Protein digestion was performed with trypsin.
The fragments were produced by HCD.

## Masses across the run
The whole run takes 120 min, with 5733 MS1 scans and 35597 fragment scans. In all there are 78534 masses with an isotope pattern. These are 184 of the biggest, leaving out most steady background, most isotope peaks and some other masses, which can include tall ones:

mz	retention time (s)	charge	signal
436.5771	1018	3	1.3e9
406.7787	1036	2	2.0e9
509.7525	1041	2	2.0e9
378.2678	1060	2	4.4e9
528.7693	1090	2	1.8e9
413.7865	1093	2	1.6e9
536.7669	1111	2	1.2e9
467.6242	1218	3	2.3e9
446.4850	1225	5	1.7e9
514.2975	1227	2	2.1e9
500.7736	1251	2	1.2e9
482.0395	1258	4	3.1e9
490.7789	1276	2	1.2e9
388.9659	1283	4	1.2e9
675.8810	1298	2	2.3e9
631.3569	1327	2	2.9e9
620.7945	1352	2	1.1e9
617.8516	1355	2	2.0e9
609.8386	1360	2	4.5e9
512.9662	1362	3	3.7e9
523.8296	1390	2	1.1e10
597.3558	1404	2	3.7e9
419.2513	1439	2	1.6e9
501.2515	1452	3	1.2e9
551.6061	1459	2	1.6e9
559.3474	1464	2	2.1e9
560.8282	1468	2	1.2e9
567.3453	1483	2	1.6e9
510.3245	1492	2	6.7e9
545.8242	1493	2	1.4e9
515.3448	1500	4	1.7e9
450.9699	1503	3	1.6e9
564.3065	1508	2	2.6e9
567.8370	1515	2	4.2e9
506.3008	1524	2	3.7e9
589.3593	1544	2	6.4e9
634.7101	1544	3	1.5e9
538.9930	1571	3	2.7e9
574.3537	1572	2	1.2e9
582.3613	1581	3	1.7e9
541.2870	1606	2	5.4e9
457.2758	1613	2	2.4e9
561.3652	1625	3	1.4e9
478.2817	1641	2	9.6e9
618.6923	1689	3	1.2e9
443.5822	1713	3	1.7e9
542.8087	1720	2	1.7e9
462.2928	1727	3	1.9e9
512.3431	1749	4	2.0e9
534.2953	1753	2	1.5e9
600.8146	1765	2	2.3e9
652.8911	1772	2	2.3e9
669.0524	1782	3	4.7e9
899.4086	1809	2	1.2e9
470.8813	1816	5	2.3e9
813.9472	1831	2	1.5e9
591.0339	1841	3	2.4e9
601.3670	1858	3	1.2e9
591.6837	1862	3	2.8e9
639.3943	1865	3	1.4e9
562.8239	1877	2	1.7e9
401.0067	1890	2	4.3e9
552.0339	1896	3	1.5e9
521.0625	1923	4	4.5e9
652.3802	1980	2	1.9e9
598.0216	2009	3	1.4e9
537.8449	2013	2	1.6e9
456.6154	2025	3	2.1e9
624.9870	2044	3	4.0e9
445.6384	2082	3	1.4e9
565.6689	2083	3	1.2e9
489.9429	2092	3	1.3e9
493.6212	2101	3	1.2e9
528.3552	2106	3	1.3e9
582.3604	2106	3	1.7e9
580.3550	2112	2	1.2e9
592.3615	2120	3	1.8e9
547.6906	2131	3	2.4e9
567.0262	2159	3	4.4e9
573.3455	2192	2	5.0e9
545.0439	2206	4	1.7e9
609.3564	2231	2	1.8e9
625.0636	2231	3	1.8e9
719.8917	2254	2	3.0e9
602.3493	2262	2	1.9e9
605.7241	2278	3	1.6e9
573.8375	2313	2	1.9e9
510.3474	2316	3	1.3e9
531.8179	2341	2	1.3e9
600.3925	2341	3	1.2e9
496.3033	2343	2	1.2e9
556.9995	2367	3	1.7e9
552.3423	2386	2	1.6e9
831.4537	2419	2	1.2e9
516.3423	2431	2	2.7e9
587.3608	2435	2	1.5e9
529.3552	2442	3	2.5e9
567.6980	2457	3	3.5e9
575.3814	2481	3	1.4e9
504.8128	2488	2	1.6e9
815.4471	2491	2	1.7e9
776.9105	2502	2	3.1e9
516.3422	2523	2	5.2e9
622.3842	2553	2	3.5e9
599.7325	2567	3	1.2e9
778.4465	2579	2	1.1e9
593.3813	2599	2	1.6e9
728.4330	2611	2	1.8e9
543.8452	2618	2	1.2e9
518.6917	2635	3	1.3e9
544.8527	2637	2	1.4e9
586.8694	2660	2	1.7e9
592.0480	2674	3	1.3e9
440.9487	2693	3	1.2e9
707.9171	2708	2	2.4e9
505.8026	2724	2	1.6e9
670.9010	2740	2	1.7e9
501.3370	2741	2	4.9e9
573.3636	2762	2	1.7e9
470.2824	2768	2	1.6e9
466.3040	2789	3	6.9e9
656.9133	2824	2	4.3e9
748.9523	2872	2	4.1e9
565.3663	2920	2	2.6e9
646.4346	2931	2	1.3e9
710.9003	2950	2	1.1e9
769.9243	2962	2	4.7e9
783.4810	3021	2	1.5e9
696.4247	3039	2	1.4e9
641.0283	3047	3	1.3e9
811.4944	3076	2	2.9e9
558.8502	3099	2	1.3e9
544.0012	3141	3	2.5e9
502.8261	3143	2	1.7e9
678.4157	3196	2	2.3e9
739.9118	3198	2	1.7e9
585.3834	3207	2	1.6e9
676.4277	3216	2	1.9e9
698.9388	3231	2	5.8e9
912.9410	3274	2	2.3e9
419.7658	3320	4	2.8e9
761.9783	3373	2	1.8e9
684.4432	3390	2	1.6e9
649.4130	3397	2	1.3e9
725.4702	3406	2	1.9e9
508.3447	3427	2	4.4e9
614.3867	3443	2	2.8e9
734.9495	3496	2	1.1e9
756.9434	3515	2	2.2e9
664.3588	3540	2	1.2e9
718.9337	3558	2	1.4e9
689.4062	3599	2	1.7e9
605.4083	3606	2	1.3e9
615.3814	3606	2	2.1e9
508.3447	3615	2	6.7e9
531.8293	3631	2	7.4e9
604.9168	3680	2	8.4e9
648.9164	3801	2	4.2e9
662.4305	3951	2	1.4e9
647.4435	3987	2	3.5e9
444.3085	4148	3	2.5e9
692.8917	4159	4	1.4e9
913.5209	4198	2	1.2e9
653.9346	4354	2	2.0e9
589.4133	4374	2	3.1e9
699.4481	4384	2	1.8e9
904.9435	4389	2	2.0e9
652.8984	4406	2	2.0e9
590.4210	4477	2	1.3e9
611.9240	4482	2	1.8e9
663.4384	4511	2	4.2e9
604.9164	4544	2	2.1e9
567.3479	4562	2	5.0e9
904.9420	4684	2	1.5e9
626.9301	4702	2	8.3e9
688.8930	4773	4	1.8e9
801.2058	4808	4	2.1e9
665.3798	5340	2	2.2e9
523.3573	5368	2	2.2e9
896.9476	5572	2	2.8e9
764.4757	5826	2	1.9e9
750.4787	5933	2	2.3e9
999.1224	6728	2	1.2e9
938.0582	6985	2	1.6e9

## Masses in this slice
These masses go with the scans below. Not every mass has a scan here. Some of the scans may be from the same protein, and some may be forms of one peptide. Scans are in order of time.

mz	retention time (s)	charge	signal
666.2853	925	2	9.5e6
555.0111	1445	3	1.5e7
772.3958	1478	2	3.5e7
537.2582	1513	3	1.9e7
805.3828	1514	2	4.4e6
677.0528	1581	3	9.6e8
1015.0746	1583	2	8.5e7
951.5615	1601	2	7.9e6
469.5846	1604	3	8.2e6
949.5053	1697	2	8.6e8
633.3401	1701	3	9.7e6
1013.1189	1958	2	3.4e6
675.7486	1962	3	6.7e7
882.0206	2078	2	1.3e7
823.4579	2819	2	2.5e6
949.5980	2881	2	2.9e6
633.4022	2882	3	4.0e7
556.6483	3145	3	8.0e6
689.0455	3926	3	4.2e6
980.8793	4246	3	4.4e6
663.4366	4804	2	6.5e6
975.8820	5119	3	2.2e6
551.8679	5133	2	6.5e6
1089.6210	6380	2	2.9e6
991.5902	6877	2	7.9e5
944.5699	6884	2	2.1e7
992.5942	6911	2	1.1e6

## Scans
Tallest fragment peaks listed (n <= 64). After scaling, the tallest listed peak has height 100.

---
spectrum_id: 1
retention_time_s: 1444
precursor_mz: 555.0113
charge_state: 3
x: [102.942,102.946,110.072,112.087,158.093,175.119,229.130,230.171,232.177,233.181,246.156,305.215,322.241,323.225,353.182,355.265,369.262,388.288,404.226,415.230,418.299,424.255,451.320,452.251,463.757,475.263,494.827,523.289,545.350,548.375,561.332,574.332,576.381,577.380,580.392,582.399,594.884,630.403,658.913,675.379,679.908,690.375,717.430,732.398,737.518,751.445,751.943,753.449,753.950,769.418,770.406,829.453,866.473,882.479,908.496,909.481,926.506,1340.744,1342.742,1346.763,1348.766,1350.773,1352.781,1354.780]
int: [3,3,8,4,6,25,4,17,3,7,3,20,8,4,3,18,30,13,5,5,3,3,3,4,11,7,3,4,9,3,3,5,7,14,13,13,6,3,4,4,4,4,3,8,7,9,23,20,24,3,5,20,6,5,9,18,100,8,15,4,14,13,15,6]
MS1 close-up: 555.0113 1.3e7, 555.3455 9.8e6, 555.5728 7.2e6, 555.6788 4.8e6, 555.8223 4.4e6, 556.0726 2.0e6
Peaks accounted for: 175.119 (y1); 246.156 (y2); 404.226 (y4); 475.263 (y5); 574.332 (y6); 675.379 (y7); 732.398 (y8); 829.453 (y9); 415.230 (y9++); 926.506 (y10); 463.757 (y10++); 737.518 (b1); 369.262 (b1++); 494.827 (b4++); 545.350 (b5++); 594.884 (b6++); 630.403 (b7++); 658.913 (b8++); 158.093 (y1-NH3); 229.130 (y2-NH3); 908.496 (y10-H2O); 909.481 (y10-NH3); 353.182 (int PPGT); 452.251 (int PPGTV); 523.289 (int PPGTVA); 112.087 (immonium R-NH3); 305.215 (tag ion)
Likeliest peptide: (tmtpro)-K(tmtpro)PPGTVAGTAR, very strong, 99%
From: Menin (MEN1, O00255)

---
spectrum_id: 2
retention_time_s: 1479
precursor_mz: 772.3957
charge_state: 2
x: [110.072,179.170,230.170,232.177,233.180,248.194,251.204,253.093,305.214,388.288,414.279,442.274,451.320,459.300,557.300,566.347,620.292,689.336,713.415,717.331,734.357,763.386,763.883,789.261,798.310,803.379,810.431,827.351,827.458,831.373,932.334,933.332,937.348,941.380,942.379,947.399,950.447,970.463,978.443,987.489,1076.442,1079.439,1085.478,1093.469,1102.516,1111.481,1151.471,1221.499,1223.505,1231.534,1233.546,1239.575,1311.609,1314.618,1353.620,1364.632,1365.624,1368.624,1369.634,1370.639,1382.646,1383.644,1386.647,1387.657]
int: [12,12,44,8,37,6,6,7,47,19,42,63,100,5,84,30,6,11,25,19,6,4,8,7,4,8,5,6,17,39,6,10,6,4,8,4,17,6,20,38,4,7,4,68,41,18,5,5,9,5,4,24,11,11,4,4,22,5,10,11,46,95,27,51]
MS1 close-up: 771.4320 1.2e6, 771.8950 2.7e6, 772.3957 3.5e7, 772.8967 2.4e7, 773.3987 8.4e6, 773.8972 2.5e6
Peaks accounted for: 451.320 (y1); 566.347 (y2); 713.415 (y3); 827.458 (y4); 987.489 (y5); 1102.516 (y6); 442.274 (b1); 557.300 (b2); 717.331 (b3); 831.373 (b4); 978.443 (b5); 1093.469 (b6); 810.431 (y4-NH3); 970.463 (y5-NH3); 1076.442 (b6-NH3); 414.279 (a1); 689.336 (a3); 803.379 (a4); 950.447 (a5); 763.386 (precursor-H2O++); 763.883 (precursor-NH3++); 110.072 (immonium H); 305.214 (tag ion)
Likeliest peptide: (tmtpro)-HDC(cam)NFDK(tmtpro), very strong, 99%
From: ATP-binding cassette sub-family C member 2 (ABCC2, Q92887)

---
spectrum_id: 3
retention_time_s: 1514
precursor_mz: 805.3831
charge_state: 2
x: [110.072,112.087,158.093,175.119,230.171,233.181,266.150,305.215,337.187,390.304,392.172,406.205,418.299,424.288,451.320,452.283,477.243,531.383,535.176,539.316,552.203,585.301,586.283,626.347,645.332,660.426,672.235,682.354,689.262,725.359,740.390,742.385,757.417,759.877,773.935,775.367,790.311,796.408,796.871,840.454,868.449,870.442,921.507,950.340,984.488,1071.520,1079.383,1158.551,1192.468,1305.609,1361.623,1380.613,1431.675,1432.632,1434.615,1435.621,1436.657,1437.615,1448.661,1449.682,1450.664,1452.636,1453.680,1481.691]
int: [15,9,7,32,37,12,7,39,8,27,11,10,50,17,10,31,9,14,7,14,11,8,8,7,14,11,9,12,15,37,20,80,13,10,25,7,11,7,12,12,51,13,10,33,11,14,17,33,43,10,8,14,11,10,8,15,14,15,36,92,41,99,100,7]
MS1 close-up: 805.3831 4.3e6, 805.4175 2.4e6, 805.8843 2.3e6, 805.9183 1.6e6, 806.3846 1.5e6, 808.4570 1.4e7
Peaks accounted for: 175.119 (y1); 392.172 (y3); 552.203 (y4); 689.262 (y5); 790.311 (y6); 950.340 (y7); 1079.383 (y8); 1192.468 (y9); 418.299 (b1); 531.383 (b2); 660.426 (b3); 921.507 (b5); 158.093 (y1-NH3); 535.176 (y4-NH3); 672.235 (y5-NH3); 390.304 (a1); 796.871 (precursor-NH3++); 110.072 (immonium H); 112.087 (immonium R-NH3); 305.215 (tag ion)
Likeliest peptide: (tmtpro)-IIEC(cam)THC(cam)GC(cam)R, very strong, 99%
From: Protein BUD31 homolog (BUD31, P41223)
Probable co-eluting peptide: (tmtpro)-FSSNQPPAAGSSR, 2+, precursor 805.41. Ions: 406.205 (y4); 477.243 (y5); 539.316 (b2); 626.347 (b3); 645.332 (y7); 740.390 (b4); 742.385 (y8); 868.449 (b5); 870.442 (y9); 984.488 (y10); 1071.520 (y11); 1158.551 (y12)

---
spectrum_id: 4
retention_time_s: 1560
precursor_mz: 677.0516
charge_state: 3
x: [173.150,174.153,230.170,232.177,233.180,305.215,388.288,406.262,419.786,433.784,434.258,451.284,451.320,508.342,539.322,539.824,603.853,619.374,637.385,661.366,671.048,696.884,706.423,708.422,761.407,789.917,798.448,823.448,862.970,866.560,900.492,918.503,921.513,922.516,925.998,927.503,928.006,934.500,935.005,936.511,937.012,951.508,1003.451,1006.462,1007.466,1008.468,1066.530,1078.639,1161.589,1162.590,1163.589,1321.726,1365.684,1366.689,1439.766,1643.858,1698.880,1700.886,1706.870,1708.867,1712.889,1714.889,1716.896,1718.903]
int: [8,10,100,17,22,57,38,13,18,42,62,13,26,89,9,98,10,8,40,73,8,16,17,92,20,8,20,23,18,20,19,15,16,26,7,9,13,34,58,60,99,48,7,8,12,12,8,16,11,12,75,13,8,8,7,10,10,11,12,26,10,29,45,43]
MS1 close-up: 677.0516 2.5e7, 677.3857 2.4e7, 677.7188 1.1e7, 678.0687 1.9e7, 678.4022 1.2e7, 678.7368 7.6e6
Peaks accounted for: 451.320 (y1); 508.342 (y2); 637.385 (y3); 708.422 (y4); 823.448 (y5); 951.508 (y6); 1066.530 (y7); 1163.589 (y8); 798.448 (y9++); 434.258 (b1); 866.560 (b2); 433.784 (b2++); 1078.639 (b4); 539.824 (b4++); 603.853 (b5++); 1321.726 (b6); 661.366 (b6++); 696.884 (b7++); 761.407 (b8++); 789.917 (b9++); 619.374 (y3-H2O); 406.262 (a1); 671.048 (precursor-H2O+++); 305.215 (tag ion)
Likeliest peptide: (tmtpro)-EK(tmtpro)PDQDAEGK(tmtpro), very strong, 99%
From: Brain acid soluble protein 1 (BASP1, P80723)

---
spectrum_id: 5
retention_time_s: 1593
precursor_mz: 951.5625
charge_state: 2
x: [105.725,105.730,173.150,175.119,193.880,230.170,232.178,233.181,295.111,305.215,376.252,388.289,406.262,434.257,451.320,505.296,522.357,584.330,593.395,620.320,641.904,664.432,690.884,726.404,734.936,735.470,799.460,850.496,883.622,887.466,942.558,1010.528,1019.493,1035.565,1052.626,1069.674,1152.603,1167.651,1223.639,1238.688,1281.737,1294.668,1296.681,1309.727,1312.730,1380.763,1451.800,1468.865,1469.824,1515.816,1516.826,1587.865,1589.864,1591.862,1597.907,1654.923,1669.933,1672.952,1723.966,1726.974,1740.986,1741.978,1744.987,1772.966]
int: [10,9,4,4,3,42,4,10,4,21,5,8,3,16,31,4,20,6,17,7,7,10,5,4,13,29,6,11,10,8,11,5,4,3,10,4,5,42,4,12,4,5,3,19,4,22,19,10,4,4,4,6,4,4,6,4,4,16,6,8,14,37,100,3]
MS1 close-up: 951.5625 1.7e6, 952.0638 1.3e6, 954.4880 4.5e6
Peaks accounted for: 451.320 (y1); 522.357 (y2); 593.395 (y3); 664.432 (y4); 735.470 (y5); 850.496 (y6); 641.904 (y7++); 1468.865 (y9); 734.936 (y9++); 434.257 (b1); 620.320 (b3); 1052.626 (b4); 1167.651 (b5); 584.330 (b5++); 1238.688 (b6); 1309.727 (b7); 1380.763 (b8); 690.884 (b8++); 1451.800 (b9); 726.404 (b9++); 406.262 (a1); 1281.737 (a7); 942.558 (precursor-H2O++); 305.215 (tag ion)
Likeliest peptide: (tmtpro)-EGEK(tmtpro)DAAAAK(tmtpro), very strong, 99%
From: Brain acid soluble protein 1 (BASP1, P80723)

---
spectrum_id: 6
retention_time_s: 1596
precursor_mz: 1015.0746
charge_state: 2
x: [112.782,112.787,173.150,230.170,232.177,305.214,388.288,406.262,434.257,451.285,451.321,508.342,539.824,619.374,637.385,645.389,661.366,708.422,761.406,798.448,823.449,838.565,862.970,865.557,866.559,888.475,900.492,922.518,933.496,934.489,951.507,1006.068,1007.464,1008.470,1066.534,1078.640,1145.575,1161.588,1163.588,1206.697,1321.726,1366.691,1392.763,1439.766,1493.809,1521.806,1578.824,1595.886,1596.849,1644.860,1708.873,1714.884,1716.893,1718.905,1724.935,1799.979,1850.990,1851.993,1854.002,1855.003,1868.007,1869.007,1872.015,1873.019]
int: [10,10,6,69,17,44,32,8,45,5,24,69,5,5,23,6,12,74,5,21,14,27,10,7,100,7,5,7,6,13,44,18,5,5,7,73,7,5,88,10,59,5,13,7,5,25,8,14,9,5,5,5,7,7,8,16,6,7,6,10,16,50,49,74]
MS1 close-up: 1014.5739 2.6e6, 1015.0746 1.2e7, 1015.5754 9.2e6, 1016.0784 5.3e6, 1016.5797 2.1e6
The same neutral mass as scan 4, in a different charge state. Shared peaks include scan 4's y2, y3, y4, y5, y6, y7, y8 and y9++.
Peaks accounted for: 451.321 (y1); 508.342 (y2); 637.385 (y3); 708.422 (y4); 823.449 (y5); 951.507 (y6); 1066.534 (y7); 1163.588 (y8); 1595.886 (y9); 798.448 (y9++); 434.257 (b1); 866.559 (b2); 1078.640 (b4); 1206.697 (b5); 1321.726 (b6); 661.366 (b6++); 1392.763 (b7); 1521.806 (b8); 761.406 (b8++); 1578.824 (b9); 619.374 (y3-H2O); 933.496 (y6-H2O); 934.489 (y6-NH3); 1145.575 (y8-H2O); 406.262 (a1); 838.565 (a2); 1493.809 (a8); 1006.068 (precursor-H2O++); 645.389 (int K(tmtpro)PD); 305.214 (tag ion)
Likeliest peptide: (tmtpro)-EK(tmtpro)PDQDAEGK(tmtpro), very strong, 99%
From: Brain acid soluble protein 1 (BASP1, P80723)

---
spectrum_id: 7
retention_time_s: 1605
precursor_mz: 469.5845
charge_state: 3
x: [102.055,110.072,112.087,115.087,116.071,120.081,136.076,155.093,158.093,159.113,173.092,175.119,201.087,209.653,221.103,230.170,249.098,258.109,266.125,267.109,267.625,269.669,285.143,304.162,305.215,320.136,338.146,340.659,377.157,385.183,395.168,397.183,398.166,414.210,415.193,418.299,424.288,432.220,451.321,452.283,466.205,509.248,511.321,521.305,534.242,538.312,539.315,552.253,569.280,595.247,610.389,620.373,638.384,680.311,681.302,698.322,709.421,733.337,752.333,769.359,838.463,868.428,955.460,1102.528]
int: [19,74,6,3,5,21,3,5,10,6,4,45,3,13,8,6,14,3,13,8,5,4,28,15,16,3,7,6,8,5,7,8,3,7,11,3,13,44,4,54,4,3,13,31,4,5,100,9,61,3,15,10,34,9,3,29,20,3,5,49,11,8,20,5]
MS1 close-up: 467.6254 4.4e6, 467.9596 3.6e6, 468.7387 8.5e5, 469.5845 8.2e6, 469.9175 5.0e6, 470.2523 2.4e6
Peaks accounted for: 175.119 (y1); 304.162 (y2); 432.220 (y3); 569.280 (y4); 285.143 (y4++); 698.322 (y5); 769.359 (y6); 385.183 (y6++); 868.428 (y7); 955.460 (y8); 452.283 (b1); 539.315 (b2); 638.384 (b3); 709.421 (b4); 838.463 (b5); 158.093 (y1-NH3); 414.210 (y3-H2O); 415.193 (y3-NH3); 552.253 (y4-NH3); 680.311 (y5-H2O); 681.302 (y5-NH3); 340.659 (y5-H2O++); 752.333 (y6-NH3); 521.305 (b2-H2O); 620.373 (b3-H2O); 424.288 (a1); 511.321 (a2); 610.389 (a3); 173.092 (int AE-CO); 201.087 (int AE); 249.098 (int EH-H2O); 258.109 (int QE); 266.125 (int HQ); 267.109 (int EH); 320.136 (int AEH-H2O); 338.146 (int AEH); 377.157 (int EHQ-H2O); 395.168 (int EHQ); 466.205 (int AEHQ); 102.055 (immonium E); 110.072 (immonium H); 112.087 (immonium R-NH3); 120.081 (immonium F); 305.215 (tag ion)
Likeliest peptide: (tmtpro)-FSVAEHQER, very strong, 99%
From: Transcription initiation factor TFIID subunit 1-like (TAF1L, Q8IZX4) (or a close relative)

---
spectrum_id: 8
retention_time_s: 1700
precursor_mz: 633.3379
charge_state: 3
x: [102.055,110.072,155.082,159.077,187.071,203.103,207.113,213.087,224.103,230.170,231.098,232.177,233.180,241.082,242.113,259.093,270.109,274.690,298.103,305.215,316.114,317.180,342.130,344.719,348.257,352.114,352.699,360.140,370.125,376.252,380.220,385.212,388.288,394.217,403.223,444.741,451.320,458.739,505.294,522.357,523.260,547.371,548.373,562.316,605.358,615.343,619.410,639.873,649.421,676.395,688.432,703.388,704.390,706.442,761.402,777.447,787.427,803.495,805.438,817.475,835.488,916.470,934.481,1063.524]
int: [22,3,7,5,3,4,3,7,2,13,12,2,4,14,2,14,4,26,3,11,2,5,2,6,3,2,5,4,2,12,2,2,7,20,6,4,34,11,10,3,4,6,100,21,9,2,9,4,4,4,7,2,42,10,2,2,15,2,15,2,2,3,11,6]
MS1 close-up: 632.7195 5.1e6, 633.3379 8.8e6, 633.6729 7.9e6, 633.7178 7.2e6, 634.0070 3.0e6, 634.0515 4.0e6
Peaks accounted for: 451.320 (y1); 548.373 (y2); 274.690 (y2++); 649.421 (y3); 706.442 (y4); 835.488 (y5); 376.252 (b1); 505.294 (b2); 562.316 (b3); 704.390 (b5); 805.438 (b6); 934.481 (b7); 1063.524 (b8); 688.432 (y4-H2O); 344.719 (y4-H2O++); 817.475 (y5-H2O); 615.343 (b4-H2O); 787.427 (b6-H2O); 916.470 (b7-H2O); 348.257 (a1); 676.395 (a5); 777.447 (a6); 159.077 (int GT); 187.071 (int EG); 203.103 (int TE-CO); 213.087 (int TE-H2O); 231.098 (int TE); 241.082 (int EE-H2O); 259.093 (int EE); 298.103 (int EEG-H2O); 316.114 (int EEG); 342.130 (int TEE-H2O); 360.140 (int TEE); 102.055 (immonium E); 305.215 (tag ion)
Likeliest peptide: (tmtpro)-AEGAATEEEGTPK(tmtpro), very strong, 99%
From: Brain acid soluble protein 1 (BASP1, P80723)

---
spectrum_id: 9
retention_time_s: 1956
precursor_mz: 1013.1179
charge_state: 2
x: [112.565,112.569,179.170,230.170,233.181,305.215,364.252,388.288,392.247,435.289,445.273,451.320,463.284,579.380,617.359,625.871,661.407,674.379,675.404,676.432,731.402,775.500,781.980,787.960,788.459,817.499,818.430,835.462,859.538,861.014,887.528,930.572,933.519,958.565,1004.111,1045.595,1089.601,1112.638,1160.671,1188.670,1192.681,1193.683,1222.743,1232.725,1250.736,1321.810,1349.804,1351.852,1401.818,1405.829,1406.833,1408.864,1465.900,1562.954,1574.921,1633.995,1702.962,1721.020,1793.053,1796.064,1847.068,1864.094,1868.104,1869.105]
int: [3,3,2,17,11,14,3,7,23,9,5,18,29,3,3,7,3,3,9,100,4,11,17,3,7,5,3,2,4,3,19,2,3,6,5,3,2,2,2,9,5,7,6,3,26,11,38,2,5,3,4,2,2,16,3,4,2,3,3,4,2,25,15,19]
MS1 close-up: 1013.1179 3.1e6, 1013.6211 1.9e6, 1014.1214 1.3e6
Peaks accounted for: 451.320 (y1); 579.380 (y2); 676.432 (y3); 775.500 (y4); 1351.852 (y7); 1465.900 (y9); 1562.954 (y10); 781.980 (y10++); 1633.995 (y11); 817.499 (y11++); 392.247 (b1); 463.284 (b2); 617.359 (b4); 674.379 (b5); 731.402 (b6); 818.430 (b7); 1250.736 (b8); 625.871 (b8++); 1349.804 (b9); 675.404 (b9++); 1574.921 (b11); 787.960 (b11++); 445.273 (b2-H2O); 1232.725 (b8-H2O); 364.252 (a1); 435.289 (a2); 1222.743 (a8); 1321.810 (a9); 1004.111 (precursor-H2O++); 788.459 (int PGGGSK(tmtpro)); 305.215 (tag ion)
Likeliest peptide: (tmtpro)-SAPGGGSK(tmtpro)VPQK(tmtpro), very strong, 99%
From: Nucleophosmin (NPM1, P06748)

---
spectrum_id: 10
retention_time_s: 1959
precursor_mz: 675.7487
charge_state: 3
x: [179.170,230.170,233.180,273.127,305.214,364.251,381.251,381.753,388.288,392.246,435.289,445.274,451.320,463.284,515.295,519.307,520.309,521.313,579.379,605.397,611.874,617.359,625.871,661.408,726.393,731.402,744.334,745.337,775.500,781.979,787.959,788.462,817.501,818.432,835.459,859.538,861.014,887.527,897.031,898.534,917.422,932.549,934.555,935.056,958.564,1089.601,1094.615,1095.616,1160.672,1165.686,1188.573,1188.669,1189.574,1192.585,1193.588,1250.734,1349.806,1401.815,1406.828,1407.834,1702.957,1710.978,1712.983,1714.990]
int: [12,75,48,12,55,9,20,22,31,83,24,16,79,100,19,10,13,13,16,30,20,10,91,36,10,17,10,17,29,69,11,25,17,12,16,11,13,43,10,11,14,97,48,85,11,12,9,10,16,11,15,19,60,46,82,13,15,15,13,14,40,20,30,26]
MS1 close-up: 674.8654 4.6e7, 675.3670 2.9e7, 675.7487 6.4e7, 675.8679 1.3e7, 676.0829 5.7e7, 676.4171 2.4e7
Same neutral mass as scan 9, in a different charge state and at about the same time. The peaks in common include scan 9's b8++, b9, b11++, y1, y2, y4, y10++ and y11++.
Peaks accounted for: 451.320 (y1); 579.379 (y2); 775.500 (y4); 781.979 (y10++); 817.501 (y11++); 392.246 (b1); 463.284 (b2); 617.359 (b4); 731.402 (b6); 818.432 (b7); 1250.734 (b8); 625.871 (b8++); 1349.806 (b9); 787.959 (b11++); 445.274 (b2-H2O); 364.251 (a1); 435.289 (a2); 788.462 (int PGGGSK(tmtpro)); 305.214 (tag ion)
Likeliest peptide: (tmtpro)-SAPGGGSK(tmtpro)VPQK(tmtpro), very strong, 99%
From: Nucleophosmin (NPM1, P06748)

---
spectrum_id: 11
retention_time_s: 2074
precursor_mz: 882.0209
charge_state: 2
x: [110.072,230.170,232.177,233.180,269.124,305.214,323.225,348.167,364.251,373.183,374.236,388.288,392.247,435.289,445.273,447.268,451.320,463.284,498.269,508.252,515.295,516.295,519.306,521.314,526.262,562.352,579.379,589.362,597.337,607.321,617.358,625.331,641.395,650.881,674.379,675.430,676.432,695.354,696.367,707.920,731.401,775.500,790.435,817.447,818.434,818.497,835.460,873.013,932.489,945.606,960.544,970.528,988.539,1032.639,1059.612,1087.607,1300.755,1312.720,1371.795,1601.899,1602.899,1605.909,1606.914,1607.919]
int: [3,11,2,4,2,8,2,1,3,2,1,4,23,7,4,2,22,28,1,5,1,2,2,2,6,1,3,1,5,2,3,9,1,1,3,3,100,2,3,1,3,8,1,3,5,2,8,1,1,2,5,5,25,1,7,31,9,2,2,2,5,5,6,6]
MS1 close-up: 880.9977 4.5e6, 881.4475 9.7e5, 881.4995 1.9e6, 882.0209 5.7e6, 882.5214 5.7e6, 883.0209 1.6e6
Against scan 9, the neutral mass is about 262.19 Da lighter. The peaks in common include scan 9's b4, b5, b6, b7, y1, y2, y3 and y4. Moved by the same mass, divided by the ion's charge: that scan's b8 to 988.539, b9 to 1087.607, b11 to 1312.720, y10 to 1300.755, y10++ to 650.881.
Peaks accounted for: 451.320 (y1); 579.379 (y2); 676.432 (y3); 775.500 (y4); 945.606 (y5); 1032.639 (y6); 1300.755 (y10); 650.881 (y10++); 1371.795 (y11); 392.247 (b1); 463.284 (b2); 617.358 (b4); 674.379 (b5); 731.401 (b6); 818.434 (b7); 988.539 (b8); 1087.607 (b9); 1312.720 (b11); 562.352 (y2-NH3); 445.273 (b2-H2O); 970.528 (b8-H2O); 364.251 (a1); 435.289 (a2); 589.362 (a4); 790.435 (a7); 960.544 (a8); 1059.612 (a9); 873.013 (precursor-H2O++); 269.124 (int PGGG); 526.262 (int PGGGSK(ac)); 305.214 (tag ion)
Likeliest peptide: (tmtpro)-SAPGGGSK(ac)VPQK(tmtpro), strong, 90%
From: Nucleophosmin (NPM1, P06748)

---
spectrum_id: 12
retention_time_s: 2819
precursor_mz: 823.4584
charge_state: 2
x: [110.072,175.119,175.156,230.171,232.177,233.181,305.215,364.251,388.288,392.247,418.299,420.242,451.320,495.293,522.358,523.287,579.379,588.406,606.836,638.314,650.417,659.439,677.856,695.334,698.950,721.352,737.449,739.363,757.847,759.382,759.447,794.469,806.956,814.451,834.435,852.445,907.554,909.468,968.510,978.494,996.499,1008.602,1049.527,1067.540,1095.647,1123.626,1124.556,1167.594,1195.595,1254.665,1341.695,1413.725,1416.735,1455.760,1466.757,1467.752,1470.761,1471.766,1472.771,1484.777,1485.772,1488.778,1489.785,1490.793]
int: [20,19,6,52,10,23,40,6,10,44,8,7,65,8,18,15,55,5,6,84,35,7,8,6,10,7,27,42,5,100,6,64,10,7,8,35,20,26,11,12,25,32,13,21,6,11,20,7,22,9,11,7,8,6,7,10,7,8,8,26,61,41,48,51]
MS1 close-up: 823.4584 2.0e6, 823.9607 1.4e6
Peaks accounted for: 451.320 (y1); 522.358 (y2); 579.379 (y3); 650.417 (y4); 737.449 (y5); 794.469 (y6); 907.554 (y7); 1008.602 (y8); 1123.626 (y9); 1254.665 (y10); 392.247 (b1); 523.287 (b2); 638.314 (b3); 739.363 (b4); 852.445 (b5); 909.468 (b6); 996.499 (b7); 1067.540 (b8); 1124.556 (b9); 1195.595 (b10); 721.352 (b4-H2O); 834.435 (b5-H2O); 978.494 (b7-H2O); 1049.527 (b8-H2O); 364.251 (a1); 495.293 (a2); 968.510 (a7); 1167.594 (a10); 814.451 (precursor-H2O++); 305.215 (tag ion)
Likeliest peptide: (tmtpro)-SMDTLGSAGAK(tmtpro), very strong, 99%
From: Acyl-CoA dehydrogenase family member 11 (ACAD11, Q709F0)

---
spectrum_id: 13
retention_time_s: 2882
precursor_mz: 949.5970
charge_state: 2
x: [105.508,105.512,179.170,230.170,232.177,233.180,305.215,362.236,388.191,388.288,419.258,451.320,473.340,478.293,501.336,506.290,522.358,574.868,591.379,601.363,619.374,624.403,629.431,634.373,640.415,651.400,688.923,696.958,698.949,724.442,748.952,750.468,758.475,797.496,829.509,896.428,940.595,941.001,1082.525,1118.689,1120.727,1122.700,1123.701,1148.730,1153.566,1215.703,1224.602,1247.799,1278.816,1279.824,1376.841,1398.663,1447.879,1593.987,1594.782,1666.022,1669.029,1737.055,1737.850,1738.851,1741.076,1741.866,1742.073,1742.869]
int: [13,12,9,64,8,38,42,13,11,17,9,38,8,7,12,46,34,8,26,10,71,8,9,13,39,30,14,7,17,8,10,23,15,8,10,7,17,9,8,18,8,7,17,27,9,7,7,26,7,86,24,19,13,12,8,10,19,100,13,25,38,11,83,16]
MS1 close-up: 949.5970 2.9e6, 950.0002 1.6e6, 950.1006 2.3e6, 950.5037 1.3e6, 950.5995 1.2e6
Peaks accounted for: 451.320 (y1); 522.358 (y2); 651.400 (y3); 750.468 (y4); 1279.824 (y6); 640.415 (y6++); 696.958 (y7++); 362.236 (b1); 419.258 (b2); 506.290 (b3); 619.374 (b4); 1148.730 (b6); 574.868 (b6++); 1247.799 (b7); 624.403 (b7++); 1376.841 (b8); 688.923 (b8++); 1447.879 (b9); 724.442 (b9++); 634.373 (y3-NH3); 601.363 (b4-H2O); 478.293 (a3); 591.379 (a4); 1120.727 (a6); 940.595 (precursor-H2O++); 629.431 (int PK(tmtpro)V); 758.475 (int PK(tmtpro)VE); 829.509 (int PK(tmtpro)VEA); 305.215 (tag ion)
Likeliest peptide: (tmtpro)-GGSLPK(tmtpro)VEAK(tmtpro), very strong, 99%
From: Nucleophosmin (NPM1, P06748)

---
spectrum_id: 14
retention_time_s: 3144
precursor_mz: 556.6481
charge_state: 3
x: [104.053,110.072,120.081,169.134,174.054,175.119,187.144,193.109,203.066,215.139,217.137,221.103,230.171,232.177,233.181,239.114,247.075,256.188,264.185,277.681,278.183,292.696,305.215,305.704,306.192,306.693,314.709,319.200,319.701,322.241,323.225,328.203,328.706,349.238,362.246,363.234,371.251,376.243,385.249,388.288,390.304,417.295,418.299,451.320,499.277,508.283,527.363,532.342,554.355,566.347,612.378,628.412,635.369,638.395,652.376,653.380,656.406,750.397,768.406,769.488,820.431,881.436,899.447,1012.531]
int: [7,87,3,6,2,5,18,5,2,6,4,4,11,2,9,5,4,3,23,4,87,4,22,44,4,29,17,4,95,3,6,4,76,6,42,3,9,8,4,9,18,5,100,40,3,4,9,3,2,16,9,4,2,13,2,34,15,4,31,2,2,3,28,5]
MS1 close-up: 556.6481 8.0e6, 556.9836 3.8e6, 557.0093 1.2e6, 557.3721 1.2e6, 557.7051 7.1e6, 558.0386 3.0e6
Peaks accounted for: 451.320 (y1); 566.347 (y2); 653.380 (y3); 768.406 (y4); 899.447 (y5); 1012.531 (y6); 418.299 (b1); 278.183 (b2++); 656.406 (b3); 328.706 (b3++); 769.488 (b4); 385.249 (b4++); 508.283 (b6++); 635.369 (y3-H2O); 750.397 (y4-H2O); 881.436 (y5-H2O); 638.395 (b3-H2O); 319.701 (b3-H2O++); 376.243 (b4-H2O++); 499.277 (b6-H2O++); 390.304 (a1); 527.363 (a2); 628.412 (a3); 187.144 (int TI-CO); 203.066 (int DS); 215.139 (int TI); 221.103 (int HT-H2O); 239.114 (int HT); 247.075 (int MD); 104.053 (immonium M); 110.072 (immonium H); 305.215 (tag ion)
Likeliest peptide: (tmtpro)-LHTIMDSDK(tmtpro), very strong, 99%
From: ATP-binding cassette sub-family C member 2 (ABCC2, Q92887)

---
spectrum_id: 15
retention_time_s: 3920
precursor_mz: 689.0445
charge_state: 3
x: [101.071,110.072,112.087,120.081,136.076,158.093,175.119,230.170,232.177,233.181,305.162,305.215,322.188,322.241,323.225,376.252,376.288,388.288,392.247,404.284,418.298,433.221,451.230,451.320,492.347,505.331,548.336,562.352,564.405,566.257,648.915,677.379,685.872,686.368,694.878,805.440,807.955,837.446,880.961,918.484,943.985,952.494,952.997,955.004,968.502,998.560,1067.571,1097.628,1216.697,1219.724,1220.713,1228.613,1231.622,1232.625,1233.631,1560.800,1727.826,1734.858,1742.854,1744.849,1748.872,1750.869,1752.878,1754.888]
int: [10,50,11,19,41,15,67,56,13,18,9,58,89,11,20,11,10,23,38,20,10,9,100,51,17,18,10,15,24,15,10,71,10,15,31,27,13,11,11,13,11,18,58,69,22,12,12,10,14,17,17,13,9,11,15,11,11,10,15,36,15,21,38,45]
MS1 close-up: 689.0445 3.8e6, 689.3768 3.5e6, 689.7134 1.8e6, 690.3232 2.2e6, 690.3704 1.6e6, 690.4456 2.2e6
Peaks accounted for: 175.119 (y1); 322.188 (y2); 451.230 (y3); 566.257 (y4); 998.560 (y5); 1097.628 (y6); 694.878 (y8++); 1560.800 (y10); 837.446 (y11++); 392.247 (b1); 505.331 (b2); 562.352 (b3); 677.379 (b4); 805.440 (b5); 968.502 (b6); 1067.571 (b7); 807.955 (b9++); 158.093 (y1-NH3); 305.162 (y2-NH3); 433.221 (y3-H2O); 685.872 (y8-H2O++); 686.368 (y8-NH3++); 548.336 (int K(tmtpro)D); 101.071 (immonium Q); 112.087 (immonium R-NH3); 120.081 (immonium F); 136.076 (immonium Y); 305.215 (tag ion)
Likeliest peptide: (tmtpro)-SLGDQYVK(tmtpro)DEFR, very strong, 99%
From: Succinate dehydrogenase assembly factor 3, mitochondrial (SDHAF3, Q9NRP4)

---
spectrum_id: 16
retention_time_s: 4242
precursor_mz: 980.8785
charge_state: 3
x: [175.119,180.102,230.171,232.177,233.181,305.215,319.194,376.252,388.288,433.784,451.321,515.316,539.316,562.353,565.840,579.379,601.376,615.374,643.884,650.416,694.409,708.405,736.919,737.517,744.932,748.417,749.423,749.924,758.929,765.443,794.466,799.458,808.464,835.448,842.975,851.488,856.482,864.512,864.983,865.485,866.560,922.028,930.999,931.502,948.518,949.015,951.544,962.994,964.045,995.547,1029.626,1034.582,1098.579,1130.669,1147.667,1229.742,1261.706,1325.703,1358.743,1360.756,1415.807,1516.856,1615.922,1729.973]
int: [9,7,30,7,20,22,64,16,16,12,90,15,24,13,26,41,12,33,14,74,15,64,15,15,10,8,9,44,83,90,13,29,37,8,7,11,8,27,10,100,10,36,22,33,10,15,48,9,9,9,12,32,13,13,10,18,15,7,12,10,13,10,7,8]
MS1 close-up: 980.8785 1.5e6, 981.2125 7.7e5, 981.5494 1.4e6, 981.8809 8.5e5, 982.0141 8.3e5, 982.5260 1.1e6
Peaks accounted for: 451.321 (y1); 579.379 (y2); 650.416 (y3); 765.443 (y4); 864.512 (y5); 951.544 (y6); 1098.579 (y7); 1325.703 (y9); 737.517 (b1); 866.560 (b2); 433.784 (b2++); 1029.626 (b3); 515.316 (b3++); 1130.669 (b4); 565.840 (b4++); 1229.742 (b5); 615.374 (b5++); 643.884 (b6++); 1415.807 (b7); 708.405 (b7++); 1516.856 (b8); 758.929 (b8++); 1615.922 (b9); 808.464 (b9++); 1729.973 (b10); 865.485 (b10++); 922.028 (b11++); 995.547 (b12++); 562.353 (y2-NH3); 748.417 (y4-NH3); 1034.582 (y7-CH4SO); 1147.667 (y8-CH4SO); 1261.706 (y9-CH4SO); 749.924 (b8-H2O++); 799.458 (b9-H2O++); 856.482 (b10-H2O++); 305.215 (tag ion)
Likeliest peptide: (tmtpro)-K(tmtpro)EYTVGETVNLM(ox)SVDAQK(tmtpro), very strong, 99%
From: ATP-binding cassette sub-family C member 2 (ABCC2, Q92887)

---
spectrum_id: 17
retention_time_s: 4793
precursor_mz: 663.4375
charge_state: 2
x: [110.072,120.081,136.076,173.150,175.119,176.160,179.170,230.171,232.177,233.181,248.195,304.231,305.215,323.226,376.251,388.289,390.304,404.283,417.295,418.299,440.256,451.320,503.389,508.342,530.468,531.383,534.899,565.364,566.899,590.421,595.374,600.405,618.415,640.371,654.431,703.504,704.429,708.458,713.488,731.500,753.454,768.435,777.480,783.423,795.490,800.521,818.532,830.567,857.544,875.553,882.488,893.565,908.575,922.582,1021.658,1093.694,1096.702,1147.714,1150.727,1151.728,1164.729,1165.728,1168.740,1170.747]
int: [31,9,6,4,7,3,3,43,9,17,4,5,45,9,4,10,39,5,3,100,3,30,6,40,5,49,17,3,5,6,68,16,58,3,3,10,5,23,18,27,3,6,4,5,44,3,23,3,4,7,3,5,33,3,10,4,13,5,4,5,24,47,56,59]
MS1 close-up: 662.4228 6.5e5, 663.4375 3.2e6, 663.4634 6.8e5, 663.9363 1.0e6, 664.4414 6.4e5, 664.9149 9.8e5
Peaks accounted for: 451.320 (y1); 508.342 (y2); 595.374 (y3); 708.458 (y4); 795.490 (y5); 908.575 (y6); 418.299 (b1); 531.383 (b2); 618.415 (b3); 731.500 (b4); 818.532 (b5); 875.553 (b6); 777.480 (y5-H2O); 600.405 (b3-H2O); 713.488 (b4-H2O); 800.521 (b5-H2O); 857.544 (b6-H2O); 390.304 (a1); 503.389 (a2); 590.421 (a3); 703.504 (a4); 654.431 (precursor-H2O++); 305.215 (tag ion)
Likeliest peptide: (tmtpro)-LLSISGK(tmtpro), weak, 40%; else (tmtpro)-LLSLSGK(tmtpro), weak, 40%; else (tmtpro)-ILSLSGK(tmtpro), very weak, 5%; else (tmtpro)-LISISGK(tmtpro), very weak, 5%
I/L variants: identical fragment masses.
From: Nucleophosmin (NPM1, P06748) (or a close relative)

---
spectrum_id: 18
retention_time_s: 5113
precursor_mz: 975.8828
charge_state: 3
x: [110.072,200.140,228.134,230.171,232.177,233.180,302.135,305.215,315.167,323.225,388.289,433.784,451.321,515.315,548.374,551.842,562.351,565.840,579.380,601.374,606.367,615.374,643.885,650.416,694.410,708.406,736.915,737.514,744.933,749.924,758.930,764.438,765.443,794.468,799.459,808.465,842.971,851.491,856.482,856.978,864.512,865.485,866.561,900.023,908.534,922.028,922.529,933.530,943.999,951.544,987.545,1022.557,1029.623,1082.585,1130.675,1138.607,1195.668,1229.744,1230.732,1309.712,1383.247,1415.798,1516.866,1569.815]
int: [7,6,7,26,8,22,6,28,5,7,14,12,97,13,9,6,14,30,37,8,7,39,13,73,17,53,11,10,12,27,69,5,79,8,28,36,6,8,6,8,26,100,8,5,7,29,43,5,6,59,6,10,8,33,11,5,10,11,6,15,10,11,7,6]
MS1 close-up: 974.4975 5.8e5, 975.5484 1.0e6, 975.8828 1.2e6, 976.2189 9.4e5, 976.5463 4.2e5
Peaks accounted for: 451.321 (y1); 579.380 (y2); 650.416 (y3); 765.443 (y4); 864.512 (y5); 951.544 (y6); 1082.585 (y7); 1195.668 (y8); 1309.712 (y9); 737.514 (b1); 866.561 (b2); 433.784 (b2++); 1029.623 (b3); 515.315 (b3++); 1130.675 (b4); 565.840 (b4++); 1229.744 (b5); 615.374 (b5++); 643.885 (b6++); 1415.798 (b7); 708.406 (b7++); 758.930 (b8++); 808.465 (b9++); 865.485 (b10++); 922.028 (b11++); 987.545 (b12++); 562.351 (y2-NH3); 933.530 (y6-H2O); 606.367 (b5-H2O++); 749.924 (b8-H2O++); 799.459 (b9-H2O++); 856.482 (b10-H2O++); 856.978 (b10-NH3++); 1022.557 (b13-NH3++); 200.140 (int NL-CO); 228.134 (int NL); 302.135 (int SVD); 315.167 (int TVN); 305.215 (tag ion); 922.529 (b11++ iso1)
Likeliest peptide: (tmtpro)-K(tmtpro)EYTVGETVNLMSVDAQK(tmtpro) selected as M+1, very strong, 99%
From: ATP-binding cassette sub-family C member 2 (ABCC2, Q92887)

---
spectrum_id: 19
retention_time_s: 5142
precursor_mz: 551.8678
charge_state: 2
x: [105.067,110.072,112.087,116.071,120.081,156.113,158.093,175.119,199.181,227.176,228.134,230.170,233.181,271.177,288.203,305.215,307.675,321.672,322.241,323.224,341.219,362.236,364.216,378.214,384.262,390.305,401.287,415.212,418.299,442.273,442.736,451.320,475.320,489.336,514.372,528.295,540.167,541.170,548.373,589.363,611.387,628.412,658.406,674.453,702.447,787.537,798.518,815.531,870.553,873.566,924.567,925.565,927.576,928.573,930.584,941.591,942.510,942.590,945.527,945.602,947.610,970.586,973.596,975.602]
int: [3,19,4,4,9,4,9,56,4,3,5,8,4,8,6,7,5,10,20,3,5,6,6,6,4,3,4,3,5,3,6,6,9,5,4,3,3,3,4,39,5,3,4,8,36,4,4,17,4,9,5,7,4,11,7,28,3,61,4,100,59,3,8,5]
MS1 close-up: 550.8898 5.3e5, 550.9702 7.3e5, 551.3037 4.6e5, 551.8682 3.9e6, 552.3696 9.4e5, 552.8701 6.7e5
Peaks accounted for: 175.119 (y1); 288.203 (y2); 401.287 (y3); 514.372 (y4); 628.412 (y5); 362.236 (b1); 475.320 (b2); 589.363 (b3); 702.447 (b4); 815.531 (b5); 158.093 (y1-NH3); 271.177 (y2-NH3); 384.262 (y3-NH3); 611.387 (y5-NH3); 674.453 (a4); 787.537 (a5); 341.219 (int LNL); 112.087 (immonium R-NH3); 305.215 (tag ion)
Likeliest peptide: (tmtpro)-GLNLLIR, very strong, 99%
From: 5-oxoprolinase (OPLAH, O14841)

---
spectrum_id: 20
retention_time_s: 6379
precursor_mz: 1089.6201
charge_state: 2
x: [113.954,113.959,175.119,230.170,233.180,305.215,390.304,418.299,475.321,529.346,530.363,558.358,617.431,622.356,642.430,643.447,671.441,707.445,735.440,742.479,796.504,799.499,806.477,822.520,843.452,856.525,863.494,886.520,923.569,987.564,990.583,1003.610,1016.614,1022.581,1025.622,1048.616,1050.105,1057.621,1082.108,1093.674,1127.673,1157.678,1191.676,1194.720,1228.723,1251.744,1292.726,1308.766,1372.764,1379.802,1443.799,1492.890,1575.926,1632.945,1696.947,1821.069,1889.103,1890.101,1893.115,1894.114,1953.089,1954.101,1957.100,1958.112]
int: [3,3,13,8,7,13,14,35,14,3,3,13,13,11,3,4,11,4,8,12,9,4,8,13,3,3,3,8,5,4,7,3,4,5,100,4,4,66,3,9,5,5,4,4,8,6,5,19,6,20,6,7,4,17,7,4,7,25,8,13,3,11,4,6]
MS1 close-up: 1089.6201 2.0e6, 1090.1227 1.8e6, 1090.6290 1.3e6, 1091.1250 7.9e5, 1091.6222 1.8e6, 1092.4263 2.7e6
Peaks accounted for: 175.119 (y1); 529.346 (y4); 642.430 (y5); 886.520 (y7); 987.564 (y8); 1157.678 (y10); 1372.764 (y13); 1443.799 (y14); 418.299 (b1); 475.321 (b2); 622.356 (b3); 735.440 (b4); 806.477 (b5); 863.494 (b6); 1191.676 (b10); 1292.726 (b11); 822.520 (y7-CH4SO); 923.569 (y8-CH4SO); 1093.674 (y10-CH4SO); 1194.720 (y11-CH4SO); 1251.744 (y12-CH4SO); 1308.766 (y13-CH4SO); 1379.802 (y14-CH4SO); 1492.890 (y15-CH4SO); 843.452 (y16-H2O++); 1696.947 (y17-CH4SO); 558.358 (b3-CH4SO); 671.441 (b4-CH4SO); 742.479 (b5-CH4SO); 799.499 (b6-CH4SO); 856.525 (b7-CH4SO); 1127.673 (b10-CH4SO); 1228.723 (b11-CH4SO); 390.304 (a1); 707.445 (a4); 1057.621 (precursor-CH4SO++); 305.215 (tag ion)
Likeliest peptide: (tmtpro)-LGM(ox)IAGGTGITPM(ox)LQLIR, very strong, 99%
From: NADH-cytochrome b5 reductase 1 (CYB5R1, Q9UHQ9) (or a close relative)

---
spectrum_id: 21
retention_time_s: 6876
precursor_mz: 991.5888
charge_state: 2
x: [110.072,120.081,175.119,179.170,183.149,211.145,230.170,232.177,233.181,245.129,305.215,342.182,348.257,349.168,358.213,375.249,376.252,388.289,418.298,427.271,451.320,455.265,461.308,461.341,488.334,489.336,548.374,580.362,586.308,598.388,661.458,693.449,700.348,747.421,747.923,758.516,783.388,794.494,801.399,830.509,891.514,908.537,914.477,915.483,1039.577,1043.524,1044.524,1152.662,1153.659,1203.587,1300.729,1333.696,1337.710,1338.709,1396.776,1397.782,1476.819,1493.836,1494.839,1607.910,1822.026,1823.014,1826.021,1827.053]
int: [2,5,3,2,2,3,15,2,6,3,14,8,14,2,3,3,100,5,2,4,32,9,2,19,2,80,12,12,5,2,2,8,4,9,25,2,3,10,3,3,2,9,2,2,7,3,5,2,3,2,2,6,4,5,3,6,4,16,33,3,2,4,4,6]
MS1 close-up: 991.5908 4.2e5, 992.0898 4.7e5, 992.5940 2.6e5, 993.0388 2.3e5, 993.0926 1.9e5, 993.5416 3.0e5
Peaks accounted for: 451.320 (y1); 580.362 (y2); 693.449 (y3); 794.494 (y4); 908.537 (y5); 1039.577 (y6); 1152.662 (y7); 1396.776 (y9); 1493.836 (y10); 747.421 (y10++); 376.252 (b1); 489.336 (b2); 830.509 (b5); 891.514 (y5-NH3); 1476.819 (y10-NH3); 348.257 (a1); 461.341 (a2); 183.149 (int IP-CO); 211.145 (int IP); 245.129 (int PF); 342.182 (int PPF); 358.213 (int PFI); 455.265 (int IPPF); 586.308 (int PPFIM); 700.348 (int PPFIMN); 120.081 (immonium F); 305.215 (tag ion)
Likeliest peptide: (tmtpro)-AIPPFIMNTLEK(tmtpro), very strong, 99%
From: Sideroflexin-1 (SFXN1, Q9H9B4)

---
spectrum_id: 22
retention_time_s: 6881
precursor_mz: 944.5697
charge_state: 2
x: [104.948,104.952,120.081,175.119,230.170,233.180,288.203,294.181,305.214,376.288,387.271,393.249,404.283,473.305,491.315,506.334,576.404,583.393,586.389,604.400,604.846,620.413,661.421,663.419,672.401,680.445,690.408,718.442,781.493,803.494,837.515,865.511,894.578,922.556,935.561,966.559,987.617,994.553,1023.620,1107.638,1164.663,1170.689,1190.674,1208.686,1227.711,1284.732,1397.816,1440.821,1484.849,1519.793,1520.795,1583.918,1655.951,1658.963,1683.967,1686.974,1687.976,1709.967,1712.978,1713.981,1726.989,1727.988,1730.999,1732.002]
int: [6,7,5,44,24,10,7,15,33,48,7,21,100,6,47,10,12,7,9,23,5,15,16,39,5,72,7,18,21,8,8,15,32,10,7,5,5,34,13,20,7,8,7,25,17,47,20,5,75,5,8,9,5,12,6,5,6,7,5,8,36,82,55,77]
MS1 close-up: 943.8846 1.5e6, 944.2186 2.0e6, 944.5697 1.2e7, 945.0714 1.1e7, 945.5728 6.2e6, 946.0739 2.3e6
Peaks accounted for: 175.119 (y1); 288.203 (y2); 387.271 (y3); 583.393 (y5); 680.445 (y6); 781.493 (y7); 894.578 (y8); 1023.620 (y9); 1170.689 (y10); 1227.711 (y11); 1284.732 (y12); 1397.816 (y13); 1484.849 (y14); 404.283 (b1); 491.315 (b2); 604.400 (b3); 661.421 (b4); 718.442 (b5); 865.511 (b6); 994.553 (b7); 1107.638 (b8); 1208.686 (b9); 663.419 (y6-NH3); 690.408 (y13-H2O++); 473.305 (b2-H2O); 586.389 (b3-H2O); 1190.674 (b9-H2O); 376.288 (a1); 576.404 (a3); 837.515 (a6); 966.559 (a7); 935.561 (precursor-H2O++); 294.181 (int PPV); 393.249 (int PPVV); 506.334 (int PPVVL); 120.081 (immonium F); 305.214 (tag ion)
Likeliest peptide: (tmtpro)-VSLGGFEITPPVVLR, very strong, 99%
From: Nucleophosmin (NPM1, P06748)

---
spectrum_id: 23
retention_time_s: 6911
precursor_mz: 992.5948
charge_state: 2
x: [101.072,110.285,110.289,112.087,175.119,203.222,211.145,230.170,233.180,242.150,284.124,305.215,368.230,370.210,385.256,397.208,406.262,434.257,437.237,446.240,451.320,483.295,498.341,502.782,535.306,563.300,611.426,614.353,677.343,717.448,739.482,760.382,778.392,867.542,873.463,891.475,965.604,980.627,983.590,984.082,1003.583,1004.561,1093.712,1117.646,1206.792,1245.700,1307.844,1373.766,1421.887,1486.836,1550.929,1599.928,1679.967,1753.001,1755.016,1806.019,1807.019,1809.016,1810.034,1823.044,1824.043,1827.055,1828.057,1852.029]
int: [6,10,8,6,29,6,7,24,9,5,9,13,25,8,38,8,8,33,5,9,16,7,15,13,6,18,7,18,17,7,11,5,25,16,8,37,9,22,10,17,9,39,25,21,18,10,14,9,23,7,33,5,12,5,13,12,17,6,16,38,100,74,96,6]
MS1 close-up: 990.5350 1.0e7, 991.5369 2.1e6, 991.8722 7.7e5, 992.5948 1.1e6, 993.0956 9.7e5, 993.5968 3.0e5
Peaks accounted for: 175.119 (y1); 385.256 (y3); 498.341 (y4); 611.426 (y5); 739.482 (y6); 867.542 (y7); 980.627 (y8); 1093.712 (y9); 1206.792 (y10); 1307.844 (y11); 1421.887 (y12); 1550.929 (y13); 434.257 (b1); 563.300 (b2); 677.343 (b3); 778.392 (b4); 891.475 (b5); 1004.561 (b6); 1117.646 (b7); 1245.700 (b8); 1373.766 (b9); 1486.836 (b10); 1599.928 (b11); 368.230 (y3-NH3); 760.382 (b4-H2O); 873.463 (b5-H2O); 1679.967 (b12-NH3); 406.262 (a1); 535.306 (a2); 983.590 (precursor-H2O++); 984.082 (precursor-NH3++); 211.145 (int LP); 242.150 (int LQ); 370.210 (int LQQ); 483.295 (int ILQQ); 101.072 (immonium Q); 112.087 (immonium R-NH3); 305.215 (tag ion)
Likeliest peptide: (tmtpro)-EENTIILQQLLPLR, very strong, 99%
From: Neurolysin, mitochondrial (NLN, Q9BYT8)

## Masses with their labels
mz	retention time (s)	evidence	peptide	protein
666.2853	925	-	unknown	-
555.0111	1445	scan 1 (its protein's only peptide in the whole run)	(tmtpro)-K(tmtpro)PPGTVAGTAR	MEN1 (rests on one peptide)
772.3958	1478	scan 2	(tmtpro)-HDC(cam)NFDK(tmtpro)	ABCC2
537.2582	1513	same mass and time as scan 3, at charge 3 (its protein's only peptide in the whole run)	(tmtpro)-IIEC(cam)THC(cam)GC(cam)R	BUD31 (rests on one peptide)
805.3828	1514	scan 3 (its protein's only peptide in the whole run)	(tmtpro)-IIEC(cam)THC(cam)GC(cam)R	BUD31 (rests on one peptide)
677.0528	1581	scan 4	(tmtpro)-EK(tmtpro)PDQDAEGK(tmtpro)	BASP1
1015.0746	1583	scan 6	(tmtpro)-EK(tmtpro)PDQDAEGK(tmtpro)	BASP1
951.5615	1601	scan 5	(tmtpro)-EGEK(tmtpro)DAAAAK(tmtpro)	BASP1
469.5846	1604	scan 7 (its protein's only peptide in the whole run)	(tmtpro)-FSVAEHQER	TAF1L (or a close relative) (rests on one peptide)
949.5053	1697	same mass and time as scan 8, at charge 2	(tmtpro)-AEGAATEEEGTPK(tmtpro)	BASP1
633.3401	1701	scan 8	(tmtpro)-AEGAATEEEGTPK(tmtpro)	BASP1
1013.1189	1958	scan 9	(tmtpro)-SAPGGGSK(tmtpro)VPQK(tmtpro)	NPM1
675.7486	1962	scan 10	(tmtpro)-SAPGGGSK(tmtpro)VPQK(tmtpro)	NPM1
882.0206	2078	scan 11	(tmtpro)-SAPGGGSK(ac)VPQK(tmtpro)	NPM1
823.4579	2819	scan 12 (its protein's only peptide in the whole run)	(tmtpro)-SMDTLGSAGAK(tmtpro)	ACAD11 (rests on one peptide)
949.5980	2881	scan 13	(tmtpro)-GGSLPK(tmtpro)VEAK(tmtpro)	NPM1
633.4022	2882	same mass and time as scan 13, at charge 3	(tmtpro)-GGSLPK(tmtpro)VEAK(tmtpro)	NPM1
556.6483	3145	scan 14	(tmtpro)-LHTIMDSDK(tmtpro)	ABCC2
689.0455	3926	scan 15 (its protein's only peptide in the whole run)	(tmtpro)-SLGDQYVK(tmtpro)DEFR	SDHAF3 (rests on one peptide)
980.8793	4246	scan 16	(tmtpro)-K(tmtpro)EYTVGETVNLM(ox)SVDAQK(tmtpro)	ABCC2
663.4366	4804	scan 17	(tmtpro)-LLSISGK(tmtpro) (I or L uncertain)	NPM1 (or a close relative)
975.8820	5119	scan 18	(tmtpro)-K(tmtpro)EYTVGETVNLMSVDAQK(tmtpro) selected as M+1	ABCC2
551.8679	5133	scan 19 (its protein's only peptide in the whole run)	(tmtpro)-GLNLLIR	OPLAH (rests on one peptide)
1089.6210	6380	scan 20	(tmtpro)-LGM(ox)IAGGTGITPM(ox)LQLIR	CYB5R1 (or a close relative)
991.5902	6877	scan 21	(tmtpro)-AIPPFIMNTLEK(tmtpro)	SFXN1
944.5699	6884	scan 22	(tmtpro)-VSLGGFEITPPVVLR	NPM1
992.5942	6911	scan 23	(tmtpro)-EENTIILQQLLPLR	NLN

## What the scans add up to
- Scans 2, 14, 16 and 18: 3 peptides of ATP-binding cassette sub-family C member 2 (ABCC2, Q92887). These scans cover residues 413-430, 629-635 and 1495-1503 of its 1545 residues.
- Scans 4, 5, 6 and 8: 3 peptides of Brain acid soluble protein 1 (BASP1, P80723). These scans cover residues 26-38, 56-65 and 70-79 of its 227 residues.
- Scans 9, 10, 11, 13, 17 and 22: 4 peptides of Nucleophosmin (NPM1, P06748). These scans cover residues 87-101, 135-141, 143-154 and 258-267 of its 294 residues. 1 of the peptides could also come from a close relative.